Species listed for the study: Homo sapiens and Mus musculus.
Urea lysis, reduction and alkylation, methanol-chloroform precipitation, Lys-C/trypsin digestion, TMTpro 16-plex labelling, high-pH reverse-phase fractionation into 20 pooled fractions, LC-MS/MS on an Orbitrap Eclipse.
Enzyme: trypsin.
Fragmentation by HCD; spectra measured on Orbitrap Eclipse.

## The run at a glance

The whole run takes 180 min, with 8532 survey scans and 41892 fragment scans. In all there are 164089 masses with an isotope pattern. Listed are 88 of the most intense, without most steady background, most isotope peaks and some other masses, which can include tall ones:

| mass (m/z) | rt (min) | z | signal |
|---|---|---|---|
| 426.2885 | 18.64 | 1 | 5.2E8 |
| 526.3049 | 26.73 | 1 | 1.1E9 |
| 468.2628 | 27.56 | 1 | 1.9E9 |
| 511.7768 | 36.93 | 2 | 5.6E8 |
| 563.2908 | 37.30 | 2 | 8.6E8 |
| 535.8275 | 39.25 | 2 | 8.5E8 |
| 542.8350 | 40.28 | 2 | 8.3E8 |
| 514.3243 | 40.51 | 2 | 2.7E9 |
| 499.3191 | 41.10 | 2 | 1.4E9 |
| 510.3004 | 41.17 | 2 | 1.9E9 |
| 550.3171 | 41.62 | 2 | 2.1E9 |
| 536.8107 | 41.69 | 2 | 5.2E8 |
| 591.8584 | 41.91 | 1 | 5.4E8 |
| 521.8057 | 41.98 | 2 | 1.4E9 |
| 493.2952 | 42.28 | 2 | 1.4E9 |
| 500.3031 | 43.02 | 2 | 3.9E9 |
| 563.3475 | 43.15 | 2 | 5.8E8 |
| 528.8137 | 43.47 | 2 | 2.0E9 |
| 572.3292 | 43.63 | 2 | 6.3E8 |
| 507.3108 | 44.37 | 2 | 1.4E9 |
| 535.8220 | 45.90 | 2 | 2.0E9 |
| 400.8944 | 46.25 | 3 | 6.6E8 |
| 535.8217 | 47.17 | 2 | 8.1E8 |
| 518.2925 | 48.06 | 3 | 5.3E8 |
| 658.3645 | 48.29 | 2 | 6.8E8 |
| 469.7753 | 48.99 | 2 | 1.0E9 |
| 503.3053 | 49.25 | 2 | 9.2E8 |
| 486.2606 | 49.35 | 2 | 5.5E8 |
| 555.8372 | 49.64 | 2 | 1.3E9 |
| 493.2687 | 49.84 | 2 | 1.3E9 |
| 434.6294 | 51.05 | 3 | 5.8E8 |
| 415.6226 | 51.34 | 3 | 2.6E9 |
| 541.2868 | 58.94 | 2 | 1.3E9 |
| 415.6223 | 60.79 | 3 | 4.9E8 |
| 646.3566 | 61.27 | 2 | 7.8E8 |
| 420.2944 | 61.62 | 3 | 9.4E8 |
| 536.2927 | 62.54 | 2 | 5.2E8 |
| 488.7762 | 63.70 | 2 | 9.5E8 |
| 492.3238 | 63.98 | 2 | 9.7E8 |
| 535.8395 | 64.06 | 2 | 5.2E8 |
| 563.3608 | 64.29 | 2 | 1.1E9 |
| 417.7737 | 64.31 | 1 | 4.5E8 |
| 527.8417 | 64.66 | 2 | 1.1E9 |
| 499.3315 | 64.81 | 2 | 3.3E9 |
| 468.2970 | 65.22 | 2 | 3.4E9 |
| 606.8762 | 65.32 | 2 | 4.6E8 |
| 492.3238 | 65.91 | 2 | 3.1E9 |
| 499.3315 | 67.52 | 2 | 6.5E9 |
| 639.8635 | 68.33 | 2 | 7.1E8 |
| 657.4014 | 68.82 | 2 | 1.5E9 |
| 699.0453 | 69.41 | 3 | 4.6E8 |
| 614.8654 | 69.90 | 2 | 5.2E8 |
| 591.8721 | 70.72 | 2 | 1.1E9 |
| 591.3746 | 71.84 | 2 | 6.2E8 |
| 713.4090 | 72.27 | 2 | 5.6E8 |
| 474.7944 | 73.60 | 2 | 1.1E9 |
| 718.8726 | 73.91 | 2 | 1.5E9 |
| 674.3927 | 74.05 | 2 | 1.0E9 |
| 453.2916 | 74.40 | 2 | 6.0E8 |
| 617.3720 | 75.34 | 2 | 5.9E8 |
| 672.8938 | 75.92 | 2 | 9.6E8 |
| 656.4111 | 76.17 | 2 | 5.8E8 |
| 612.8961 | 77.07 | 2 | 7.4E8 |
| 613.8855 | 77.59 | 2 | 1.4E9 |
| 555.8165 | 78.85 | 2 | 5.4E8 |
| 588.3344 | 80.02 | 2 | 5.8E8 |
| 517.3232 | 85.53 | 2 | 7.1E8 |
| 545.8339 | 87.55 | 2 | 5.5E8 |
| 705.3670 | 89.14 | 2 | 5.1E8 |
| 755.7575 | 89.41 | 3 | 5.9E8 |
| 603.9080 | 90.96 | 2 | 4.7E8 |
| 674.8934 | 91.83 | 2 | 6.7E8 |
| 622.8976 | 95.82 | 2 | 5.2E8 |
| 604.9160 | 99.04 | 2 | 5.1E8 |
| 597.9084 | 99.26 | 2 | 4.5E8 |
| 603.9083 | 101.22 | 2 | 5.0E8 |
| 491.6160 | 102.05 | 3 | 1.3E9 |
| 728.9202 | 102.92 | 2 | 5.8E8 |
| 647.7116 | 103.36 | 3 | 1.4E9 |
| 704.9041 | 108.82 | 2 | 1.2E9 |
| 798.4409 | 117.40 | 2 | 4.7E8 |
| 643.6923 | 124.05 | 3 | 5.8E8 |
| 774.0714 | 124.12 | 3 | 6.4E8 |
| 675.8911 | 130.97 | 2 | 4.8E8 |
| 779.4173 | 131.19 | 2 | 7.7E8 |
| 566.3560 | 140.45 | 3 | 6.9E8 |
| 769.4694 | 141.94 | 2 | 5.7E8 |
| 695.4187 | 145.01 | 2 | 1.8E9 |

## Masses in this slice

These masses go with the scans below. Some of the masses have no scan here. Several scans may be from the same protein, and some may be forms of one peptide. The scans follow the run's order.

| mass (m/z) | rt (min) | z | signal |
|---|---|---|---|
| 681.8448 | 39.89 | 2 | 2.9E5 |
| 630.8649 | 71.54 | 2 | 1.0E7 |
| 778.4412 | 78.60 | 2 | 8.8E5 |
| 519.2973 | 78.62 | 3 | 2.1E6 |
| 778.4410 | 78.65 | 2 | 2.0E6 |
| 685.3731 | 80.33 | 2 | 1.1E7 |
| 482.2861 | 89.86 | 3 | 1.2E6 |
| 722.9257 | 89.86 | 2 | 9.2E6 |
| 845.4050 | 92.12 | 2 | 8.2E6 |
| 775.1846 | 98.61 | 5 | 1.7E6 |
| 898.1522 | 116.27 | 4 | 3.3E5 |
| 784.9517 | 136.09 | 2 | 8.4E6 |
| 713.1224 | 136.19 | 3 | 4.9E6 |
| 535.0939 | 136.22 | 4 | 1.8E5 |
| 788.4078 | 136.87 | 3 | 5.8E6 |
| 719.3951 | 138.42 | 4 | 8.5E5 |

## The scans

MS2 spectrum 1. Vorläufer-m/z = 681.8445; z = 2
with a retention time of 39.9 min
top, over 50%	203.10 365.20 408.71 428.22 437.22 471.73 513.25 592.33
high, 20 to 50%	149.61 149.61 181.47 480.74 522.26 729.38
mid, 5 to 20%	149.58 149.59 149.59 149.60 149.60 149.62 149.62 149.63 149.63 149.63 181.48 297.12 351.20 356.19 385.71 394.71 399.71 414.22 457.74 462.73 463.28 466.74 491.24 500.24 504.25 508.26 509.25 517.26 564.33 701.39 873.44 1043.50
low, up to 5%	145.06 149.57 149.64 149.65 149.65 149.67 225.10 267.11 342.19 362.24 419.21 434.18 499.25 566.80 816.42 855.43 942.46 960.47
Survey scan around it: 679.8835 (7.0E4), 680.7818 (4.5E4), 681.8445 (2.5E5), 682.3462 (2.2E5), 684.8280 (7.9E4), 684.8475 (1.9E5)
Assigned peaks:
203.10 → y2 +PS
362.24 → b1 +(tmtpro)-G
463.28 → b2 +T
592.33 → b3 +E
729.38 → b4 +H
816.42 → b5 +S
408.71 → b5^2
873.44 → b6 +G
437.22 → b6^2
960.47 → b7 +S
480.74 → b7^2
399.71 → b5-H2O^2
855.43 → b6-H2O
428.22 → b6-H2O^2
942.46 → b7-H2O
471.73 → b7-H2O^2
1043.50 → b8-H2O
522.26 → b8-H2O^2
564.33 → a3
701.39 → a4
145.06 → internal SG
225.10 → internal HS
267.11 → internal EH
Ranking:
  (tmtpro)-GTEHSGSTVPS (prob. 99%)
Protein: V-type proton ATPase 116 kDa subunit a 1 (Atp6v0a1, Q9Z1G4)

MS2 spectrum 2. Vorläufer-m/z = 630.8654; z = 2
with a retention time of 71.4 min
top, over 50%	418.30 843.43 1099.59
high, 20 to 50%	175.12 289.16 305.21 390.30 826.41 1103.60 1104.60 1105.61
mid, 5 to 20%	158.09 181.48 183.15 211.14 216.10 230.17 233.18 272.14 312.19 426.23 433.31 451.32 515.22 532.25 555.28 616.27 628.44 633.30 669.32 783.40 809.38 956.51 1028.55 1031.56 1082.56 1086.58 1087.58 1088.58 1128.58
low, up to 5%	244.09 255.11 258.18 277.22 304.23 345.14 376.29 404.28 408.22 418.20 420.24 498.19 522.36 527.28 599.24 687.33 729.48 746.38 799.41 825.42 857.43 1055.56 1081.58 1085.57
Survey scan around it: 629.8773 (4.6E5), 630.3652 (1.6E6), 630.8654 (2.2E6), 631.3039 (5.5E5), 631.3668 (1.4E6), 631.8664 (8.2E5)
Assigned peaks:
175.12 → y1 +R
289.16 → y2 +N
418.20 → y3 +E
532.25 → y4 +N
633.30 → y5 +T
746.38 → y6 +I
843.43 → y7 +P
418.30 → b1 +(tmtpro)-I
628.44 → b3 +PI
729.48 → b4 +T
158.09 → y1-NH3
272.14 → y2-NH3
515.22 → y4-NH3
616.27 → y5-NH3
825.42 → y7-H2O
826.41 → y7-NH3
390.30 → a1
183.15 → internal PI-CO
211.14 → internal PI
216.10 → internal TN
244.09 → internal NE
312.19 → internal PIT
345.14 → internal TNE
426.23 → internal PITN
555.28 → internal PITNE
669.32 → internal PITNEN
305.21 → tag ion
Ranking:
  (tmtpro)-IPITNENR (prob. 99%)
Protein: Ubiquitin-protein ligase E3A (Ube3a, O08759)

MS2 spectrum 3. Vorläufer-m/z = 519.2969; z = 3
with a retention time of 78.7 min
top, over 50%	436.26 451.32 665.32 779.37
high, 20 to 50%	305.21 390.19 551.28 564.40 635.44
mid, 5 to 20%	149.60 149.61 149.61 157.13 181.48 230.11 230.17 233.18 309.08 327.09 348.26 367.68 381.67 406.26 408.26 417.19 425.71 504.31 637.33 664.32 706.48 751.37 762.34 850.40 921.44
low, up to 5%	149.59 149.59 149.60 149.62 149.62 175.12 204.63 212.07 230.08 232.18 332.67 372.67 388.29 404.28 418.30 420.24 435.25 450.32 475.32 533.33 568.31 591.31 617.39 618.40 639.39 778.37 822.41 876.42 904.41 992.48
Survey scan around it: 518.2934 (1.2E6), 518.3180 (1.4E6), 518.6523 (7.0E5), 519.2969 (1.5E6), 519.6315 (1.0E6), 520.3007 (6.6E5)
Assigned peaks:
451.32 → y1 +K(tmtpro)
564.40 → y2 +I
635.44 → y3 +A
706.48 → y4 +A
436.26 → b1 +(tmtpro)-M
551.28 → b2 +D
665.32 → b3 +N
779.37 → b4 +N
850.40 → b5 +A
921.44 → b6 +A
992.48 → b7 +A
762.34 → b4-NH3
904.41 → b6-NH3
408.26 → a1
637.33 → a3
751.37 → a4
822.41 → a5
230.08 → internal DN
305.21 → tag ion
Ranking:
  (tmtpro)-MDNNAAAIK(tmtpro) (prob. 99%)
Protein: Ubiquitin-protein ligase E3A (Ube3a, O08759)

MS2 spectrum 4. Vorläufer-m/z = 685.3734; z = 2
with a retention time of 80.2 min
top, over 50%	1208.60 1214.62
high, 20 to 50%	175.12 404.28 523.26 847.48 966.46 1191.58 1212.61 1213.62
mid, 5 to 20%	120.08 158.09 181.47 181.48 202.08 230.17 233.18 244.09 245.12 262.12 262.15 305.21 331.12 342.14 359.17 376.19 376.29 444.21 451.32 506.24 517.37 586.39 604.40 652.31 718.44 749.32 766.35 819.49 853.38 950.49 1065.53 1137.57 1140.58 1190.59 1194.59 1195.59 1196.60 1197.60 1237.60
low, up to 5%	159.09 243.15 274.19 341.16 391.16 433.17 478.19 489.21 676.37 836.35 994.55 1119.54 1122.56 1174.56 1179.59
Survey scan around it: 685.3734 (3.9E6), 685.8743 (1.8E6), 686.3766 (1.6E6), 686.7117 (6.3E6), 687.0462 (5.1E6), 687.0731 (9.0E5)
Assigned peaks:
175.12 → y1 +R
262.15 → y2 +S
376.19 → y3 +N
523.26 → y4 +F
652.31 → y5 +E
766.35 → y6 +N
853.38 → y7 +S
966.46 → y8 +I
404.28 → b1 +(tmtpro)-V
517.37 → b2 +I
604.40 → b3 +S
718.44 → b4 +N
847.48 → b5 +E
994.55 → b6 +F
158.09 → y1-NH3
245.12 → y2-NH3
359.17 → y3-NH3
506.24 → y4-NH3
749.32 → y6-NH3
836.35 → y7-NH3
586.39 → b3-H2O
376.29 → a1
819.49 → a5
676.37 → p-H2O^2
331.12 → internal SNE
391.16 → internal NEF
444.21 → internal ISNE
478.19 → internal SNEF
120.08 → immonium F
305.21 → tag ion
Ranking:
  (tmtpro)-VISNEFNSR (prob. 99%)
Protein: Ubiquitin-protein ligase E3A (Ube3a, O08759)

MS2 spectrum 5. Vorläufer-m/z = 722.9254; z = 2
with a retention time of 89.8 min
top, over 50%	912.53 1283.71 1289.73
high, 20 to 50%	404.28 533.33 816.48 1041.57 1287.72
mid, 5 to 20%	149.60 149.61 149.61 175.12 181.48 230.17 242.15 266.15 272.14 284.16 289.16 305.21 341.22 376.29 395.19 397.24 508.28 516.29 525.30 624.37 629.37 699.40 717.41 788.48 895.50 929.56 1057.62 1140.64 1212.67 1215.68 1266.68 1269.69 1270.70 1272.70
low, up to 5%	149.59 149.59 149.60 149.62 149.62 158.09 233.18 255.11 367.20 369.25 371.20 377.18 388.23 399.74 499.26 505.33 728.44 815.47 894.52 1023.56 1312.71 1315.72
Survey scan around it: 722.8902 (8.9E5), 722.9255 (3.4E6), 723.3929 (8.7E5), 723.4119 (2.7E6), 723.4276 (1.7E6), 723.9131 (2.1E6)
Assigned peaks:
175.12 → y1 +R
289.16 → y2 +N
388.23 → y3 +V
516.29 → y4 +Q
629.37 → y5 +L
728.44 → y6 +V
815.47 → y7 +S
912.53 → y8 +P
1041.57 → y9 +E
404.28 → b1 +(tmtpro)-V
533.33 → b2 +E
717.41 → b4 +PS
816.48 → b5 +V
929.56 → b6 +L
1057.62 → b7 +Q
158.09 → y1-NH3
272.14 → y2-NH3
371.20 → y3-NH3
499.26 → y4-NH3
894.52 → y8-H2O
895.50 → y8-NH3
1023.56 → y9-H2O
699.40 → b4-H2O
376.29 → a1
505.33 → a2
788.48 → a5
242.15 → internal LQ
266.15 → internal PSV-H2O
284.16 → internal PSV
341.22 → internal VLQ
397.24 → internal PSVL
525.30 → internal PSVLQ
624.37 → internal PSVLQV
305.21 → tag ion
Ranking:
  (tmtpro)-VEPSVLQVNR (prob. 99%)
Protein: Sorting nexin-16 (Snx16, Q8C080)

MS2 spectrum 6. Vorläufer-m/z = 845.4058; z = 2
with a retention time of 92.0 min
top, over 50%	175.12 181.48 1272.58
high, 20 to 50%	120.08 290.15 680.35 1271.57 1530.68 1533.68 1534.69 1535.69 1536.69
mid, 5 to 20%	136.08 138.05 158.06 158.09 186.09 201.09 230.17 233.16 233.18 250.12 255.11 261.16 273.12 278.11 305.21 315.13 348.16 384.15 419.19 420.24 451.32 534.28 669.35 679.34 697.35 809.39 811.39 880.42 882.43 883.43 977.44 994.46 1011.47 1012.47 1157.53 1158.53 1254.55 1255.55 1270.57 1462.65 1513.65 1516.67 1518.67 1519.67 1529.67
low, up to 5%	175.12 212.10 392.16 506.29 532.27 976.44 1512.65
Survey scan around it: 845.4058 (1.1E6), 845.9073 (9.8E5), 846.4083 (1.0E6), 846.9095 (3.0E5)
Assigned peaks:
175.12 → y1 +R
290.15 → y2 +D
419.19 → y3 +E
532.27 → y4 +L
679.34 → y5 +F
1270.57 → y10
420.24 → b1 +(tmtpro)-D
534.28 → b2 +N
697.35 → b3 +Y
811.39 → b4 +N
882.43 → b5 +A
1011.47 → b6 +E
1158.53 → b7 +F
158.09 → y1-NH3
273.12 → y2-NH3
976.44 → y8-NH3
506.29 → a2
669.35 → a3
315.13 → internal NAE
348.16 → internal AEF
392.16 → internal NYN
120.08 → immonium F
136.08 → immonium Y
305.21 → tag ion
Ranking:
  (tmtpro)-DNYNAEFLEDR (prob. 99%)
Protein: Sorting nexin-16 (Snx16, Q8C080)

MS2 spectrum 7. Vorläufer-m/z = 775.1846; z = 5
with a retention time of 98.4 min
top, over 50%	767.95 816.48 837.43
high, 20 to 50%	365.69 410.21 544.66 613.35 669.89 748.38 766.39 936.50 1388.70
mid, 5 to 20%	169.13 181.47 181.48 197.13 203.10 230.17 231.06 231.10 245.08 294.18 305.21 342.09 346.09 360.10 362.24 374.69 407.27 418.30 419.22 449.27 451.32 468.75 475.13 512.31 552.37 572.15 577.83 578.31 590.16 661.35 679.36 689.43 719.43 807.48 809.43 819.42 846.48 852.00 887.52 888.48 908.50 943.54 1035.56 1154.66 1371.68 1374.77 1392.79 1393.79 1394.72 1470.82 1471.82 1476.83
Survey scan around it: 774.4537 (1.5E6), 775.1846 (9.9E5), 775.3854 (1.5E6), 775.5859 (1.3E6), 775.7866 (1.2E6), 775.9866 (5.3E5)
Assigned peaks:
451.32 → y1 +K(tmtpro)
552.37 → y2 +T
689.43 → y3 +H
1154.66 → y7
577.83 → y7^2
613.35 → y8^2 +A
669.89 → y9^2 +I
719.43 → y10^2 +V
767.95 → y11^2 +P
512.31 → y11^3
816.48 → y12^2 +P
544.66 → y12^3
852.00 → y13^2 +A
887.52 → y14^2 +A
362.24 → b1 +(tmtpro)-G
449.27 → b2 +S
578.31 → b3 +E
679.36 → b4 +T
766.39 → b5 +S
837.43 → b6 +A
936.50 → b7 +V
1035.56 → b8 +V
807.48 → y12-H2O^2
661.35 → b4-H2O
748.38 → b5-H2O
819.42 → b6-H2O
809.43 → a6
908.50 → a7
169.13 → internal PV-CO
197.13 → internal PV
203.10 → internal ET-CO
231.06 → internal DD
231.10 → internal ET
245.08 → internal ED
294.18 → internal PPV
342.09 → internal EDD-H2O
346.09 → internal DDD
360.10 → internal EDD
407.27 → internal PPVI
475.13 → internal EDDD
305.21 → tag ion
Ranking:
  (tmtpro)-GSETSAVVTEEDDDDEDAAPPVIAPRPDHTK(tmtpro) (prob. 99%)
Protein: Serine/threonine-protein kinase PAK 2 (Pak2, Q8CIN4)

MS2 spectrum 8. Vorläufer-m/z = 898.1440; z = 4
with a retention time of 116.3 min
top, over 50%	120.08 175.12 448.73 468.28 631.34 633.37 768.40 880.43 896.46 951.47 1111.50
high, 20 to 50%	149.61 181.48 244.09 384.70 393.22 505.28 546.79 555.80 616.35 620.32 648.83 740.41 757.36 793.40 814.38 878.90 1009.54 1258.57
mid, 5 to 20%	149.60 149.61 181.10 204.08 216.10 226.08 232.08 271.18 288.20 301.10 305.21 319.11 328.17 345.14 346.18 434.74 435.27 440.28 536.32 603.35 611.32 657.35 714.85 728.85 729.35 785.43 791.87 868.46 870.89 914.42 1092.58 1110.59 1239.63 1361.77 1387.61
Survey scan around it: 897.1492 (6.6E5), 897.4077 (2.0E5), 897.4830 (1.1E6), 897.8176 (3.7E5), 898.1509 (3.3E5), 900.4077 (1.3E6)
Assigned peaks:
175.12 → y1 +R
288.20 → y2 +L
435.27 → y3 +F
536.32 → y4 +T
633.37 → y5 +P
793.40 → y6 +C(cam)
880.43 → y7 +S
951.47 → y8 +A
1111.50 → y9 +C(cam)
1258.57 → y10 +F
1387.61 → y11 +E
468.28 → b1 +(tmtpro)-Y
631.34 → b2 +Y
768.40 → b3 +H
384.70 → b3^2
896.46 → b4 +Q
448.73 → b4^2
1009.54 → b5 +L
505.28 → b5^2
1110.59 → b6 +T
555.80 → b6^2
1239.63 → b7 +E
620.32 → b7^2
648.83 → b8^2 +G
728.85 → b9^2 +C(cam)
757.36 → b10^2 +G
814.38 → b11^2 +N
878.90 → b12^2 +E
914.42 → b13^2 +A
271.18 → y2-NH3
616.35 → y5-NH3
1092.58 → b6-H2O
546.79 → b6-H2O^2
611.32 → b7-H2O^2
440.28 → a1
603.35 → a2
740.41 → a3
868.46 → a4
204.08 → internal AC(cam)-CO
216.10 → internal TN
226.08 → internal NE-H2O
232.08 → internal AC(cam)
244.09 → internal NE
301.10 → internal C(cam)AS-H2O
319.11 → internal C(cam)AS
328.17 → internal PTF-H2O
345.14 → internal TNE
346.18 → internal PTF
120.08 → immonium F
305.21 → tag ion
729.35 → b9^2 isotope
Ranking:
  (tmtpro)-YYHQLTEGC(cam)GNEAC(cam)TNEFC(cam)ASC(cam)PTFLR (prob. 99%)
Protein: Ubiquitin-protein ligase E3A (Ube3a, O08759)

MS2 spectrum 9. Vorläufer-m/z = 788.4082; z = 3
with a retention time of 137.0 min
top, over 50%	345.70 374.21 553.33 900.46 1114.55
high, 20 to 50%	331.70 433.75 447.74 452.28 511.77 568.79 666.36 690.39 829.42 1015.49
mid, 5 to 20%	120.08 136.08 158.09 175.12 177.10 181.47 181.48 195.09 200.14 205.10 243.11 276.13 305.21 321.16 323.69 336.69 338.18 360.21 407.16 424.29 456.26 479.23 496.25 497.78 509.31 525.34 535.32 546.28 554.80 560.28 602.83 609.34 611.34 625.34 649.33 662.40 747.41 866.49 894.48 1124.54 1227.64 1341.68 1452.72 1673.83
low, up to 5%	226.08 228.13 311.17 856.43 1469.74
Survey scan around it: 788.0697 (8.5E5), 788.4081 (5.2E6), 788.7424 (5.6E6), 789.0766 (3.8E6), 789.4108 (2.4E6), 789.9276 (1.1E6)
Assigned peaks:
175.12 → y1 +R
338.18 → y2 +Y
496.25 → y4 +GT
609.34 → y5 +I
666.36 → y6 +G
829.42 → y7 +Y
900.46 → y8 +A
1015.49 → y9 +D
1114.55 → y10 +V
1227.64 → y11 +I
1341.68 → y12 +N
1469.74 → y13 +Q
1673.83 → y15 +GF
452.28 → b1 +(tmtpro)-F
553.33 → b2 +T
690.39 → b3 +H
345.70 → b3^2
747.41 → b4 +G
374.21 → b4^2
894.48 → b5 +F
447.74 → b5^2
511.77 → b6^2 +Q
568.79 → b7^2 +N
625.34 → b8^2 +I
158.09 → y1-NH3
321.16 → y2-NH3
479.23 → y4-NH3
649.33 → y6-NH3
1452.72 → y13-NH3
535.32 → b2-H2O
336.69 → b3-H2O^2
560.28 → b7-NH3^2
424.29 → a1
525.34 → a2
662.40 → a3
866.49 → a5
177.10 → internal GF-CO
195.09 → internal HG
200.14 → internal NI-CO
205.10 → internal GF
228.13 → internal NI
243.11 → internal QN
276.13 → internal FQ
407.16 → internal DAYG
120.08 → immonium F
136.08 → immonium Y
305.21 → tag ion
Ranking:
  (tmtpro)-FTHGFQNIVDAYGIGTYR (prob. 99%)
Protein: V-type proton ATPase 116 kDa subunit a 1 (Atp6v0a1, Q9Z1G4)

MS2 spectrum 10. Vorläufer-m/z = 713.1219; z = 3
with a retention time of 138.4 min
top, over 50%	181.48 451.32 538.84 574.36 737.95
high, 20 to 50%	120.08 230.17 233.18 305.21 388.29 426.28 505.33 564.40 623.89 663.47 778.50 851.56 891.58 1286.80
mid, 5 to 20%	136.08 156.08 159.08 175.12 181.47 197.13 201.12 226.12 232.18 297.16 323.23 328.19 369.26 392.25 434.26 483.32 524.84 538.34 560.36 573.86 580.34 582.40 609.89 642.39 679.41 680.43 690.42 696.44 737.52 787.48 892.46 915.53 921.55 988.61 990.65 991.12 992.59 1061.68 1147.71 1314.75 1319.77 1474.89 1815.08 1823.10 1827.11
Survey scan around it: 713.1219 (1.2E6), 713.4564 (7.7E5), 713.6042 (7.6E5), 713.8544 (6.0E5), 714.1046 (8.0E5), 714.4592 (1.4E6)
Assigned peaks:
451.32 → y1 +K(tmtpro)
564.40 → y2 +L
663.47 → y3 +V
778.50 → y4 +D
891.58 → y5 +L
990.65 → y6 +V
1061.68 → y7 +A
1286.80 → y9 +PQ
737.52 → b1 +(tmtpro)-K(tmtpro)
369.26 → b1^2
851.56 → b2 +N
426.28 → b2^2
538.84 → b4^2 +PQ
1147.71 → b5 +A
574.36 → b5^2
623.89 → b6^2 +V
680.43 → b7^2 +L
1474.89 → b8 +D
737.95 → b8^2
787.48 → b9^2 +V
226.12 → internal PQ
297.16 → internal PQA
328.19 → internal VLD
305.21 → tag ion
Ranking:
  (tmtpro)-K(tmtpro)NPQAVLDVLK(tmtpro) (prob. 99%)
Protein: Serine/threonine-protein kinase PAK 2 (Pak2, Q8CIN4) (or a close relative)

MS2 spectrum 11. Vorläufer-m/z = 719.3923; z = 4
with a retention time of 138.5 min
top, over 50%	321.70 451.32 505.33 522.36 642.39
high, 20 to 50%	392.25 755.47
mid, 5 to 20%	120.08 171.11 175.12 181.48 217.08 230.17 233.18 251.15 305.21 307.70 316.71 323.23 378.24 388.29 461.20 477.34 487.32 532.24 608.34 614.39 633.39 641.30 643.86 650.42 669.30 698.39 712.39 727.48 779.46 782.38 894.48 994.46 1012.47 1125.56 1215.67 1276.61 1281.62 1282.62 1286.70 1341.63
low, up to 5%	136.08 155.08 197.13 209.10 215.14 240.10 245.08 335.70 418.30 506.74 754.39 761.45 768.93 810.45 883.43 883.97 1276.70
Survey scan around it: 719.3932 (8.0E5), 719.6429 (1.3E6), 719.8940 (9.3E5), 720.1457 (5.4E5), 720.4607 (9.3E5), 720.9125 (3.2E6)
Assigned peaks:
451.32 → y1 +K(tmtpro)
522.36 → y2 +A
650.42 → y3 +Q
779.46 → y4 +E
894.48 → y5 +D
392.25 → b1 +(tmtpro)-S
505.33 → b2 +L
642.39 → b3 +H
321.70 → b3^2
755.47 → b4 +L
378.24 → b4^2
1215.67 → b8
608.34 → b8^2
1286.70 → b9 +A
643.86 → b9^2
712.39 → b10^2 +H
768.93 → b11^2 +L
883.97 → b13^2 +TE
633.39 → y3-NH3
761.45 → y4-H2O
487.32 → b2-H2O
810.45 → b12-H2O^2
477.34 → a2
614.39 → a3
727.48 → a4
197.13 → internal LT-H2O
209.10 → internal AH
215.14 → internal LT
217.08 → internal TD
245.08 → internal DE
251.15 → internal LH
461.20 → internal PTFD
532.24 → internal PTFDA
669.30 → internal PTFDAH
120.08 → immonium F
305.21 → tag ion
Ranking:
  (tmtpro)-SLHLPTFDAHLTELTDEQAK(tmtpro) (prob. 99%)
Protein: Putative adenosylhomocysteinase 3 (Ahcyl2, Q68FL4)

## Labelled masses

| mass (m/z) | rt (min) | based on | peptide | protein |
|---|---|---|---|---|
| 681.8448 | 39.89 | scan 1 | (tmtpro)-GTEHSGSTVPS | Atp6v0a1 |
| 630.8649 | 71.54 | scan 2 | (tmtpro)-IPITNENR | Ube3a |
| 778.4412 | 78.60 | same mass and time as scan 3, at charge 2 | (tmtpro)-MDNNAAAIK(tmtpro) | Ube3a |
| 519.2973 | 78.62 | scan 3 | (tmtpro)-MDNNAAAIK(tmtpro) | Ube3a |
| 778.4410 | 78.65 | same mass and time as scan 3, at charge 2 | (tmtpro)-MDNNAAAIK(tmtpro) | Ube3a |
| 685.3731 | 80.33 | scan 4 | (tmtpro)-VISNEFNSR | Ube3a |
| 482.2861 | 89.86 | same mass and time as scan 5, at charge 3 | (tmtpro)-VEPSVLQVNR | Snx16 |
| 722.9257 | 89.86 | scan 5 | (tmtpro)-VEPSVLQVNR | Snx16 |
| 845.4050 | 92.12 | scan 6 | (tmtpro)-DNYNAEFLEDR | Snx16 |
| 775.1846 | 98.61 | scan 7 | (tmtpro)-GSETSAVVTEEDDDDEDAAPPVIAPRPDHTK(tmtpro) | Pak2 |
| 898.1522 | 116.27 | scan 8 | (tmtpro)-YYHQLTEGC(cam)GNEAC(cam)TNEFC(cam)ASC(cam)PTFLR | Ube3a |
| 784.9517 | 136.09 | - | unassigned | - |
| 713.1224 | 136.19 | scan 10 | (tmtpro)-K(tmtpro)NPQAVLDVLK(tmtpro) | Pak2 (or a close relative) |
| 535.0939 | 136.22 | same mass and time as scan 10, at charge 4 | (tmtpro)-K(tmtpro)NPQAVLDVLK(tmtpro) | Pak2 (or a close relative) |
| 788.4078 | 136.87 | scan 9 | (tmtpro)-FTHGFQNIVDAYGIGTYR | Atp6v0a1 |
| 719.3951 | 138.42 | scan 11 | (tmtpro)-SLHLPTFDAHLTELTDEQAK(tmtpro) | Ahcyl2 |

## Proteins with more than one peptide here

- Scans 1 and 9: 2 peptides of V-type proton ATPase 116 kDa subunit a 1 (Atp6v0a1, Q9Z1G4). These scans cover residues 347-357 and 377-394 of its 839 residues.
- Scans 2, 3, 4 and 8: 4 peptides of Ubiquitin-protein ligase E3A (Ube3a, O08759). These scans cover residues 34-69, 346-354 and 698-705 of its 870 residues.
- Scans 5 and 6: 2 peptides of Sorting nexin-16 (Snx16, Q8C080). These scans cover residues 174-184 and 296-305 of its 344 residues.
- Scans 7 and 10: 2 peptides of Serine/threonine-protein kinase PAK 2 (Pak2, Q8CIN4). These scans cover residues 118-128 and 161-191 of its 524 residues. 1 of the peptides could also come from a close relative.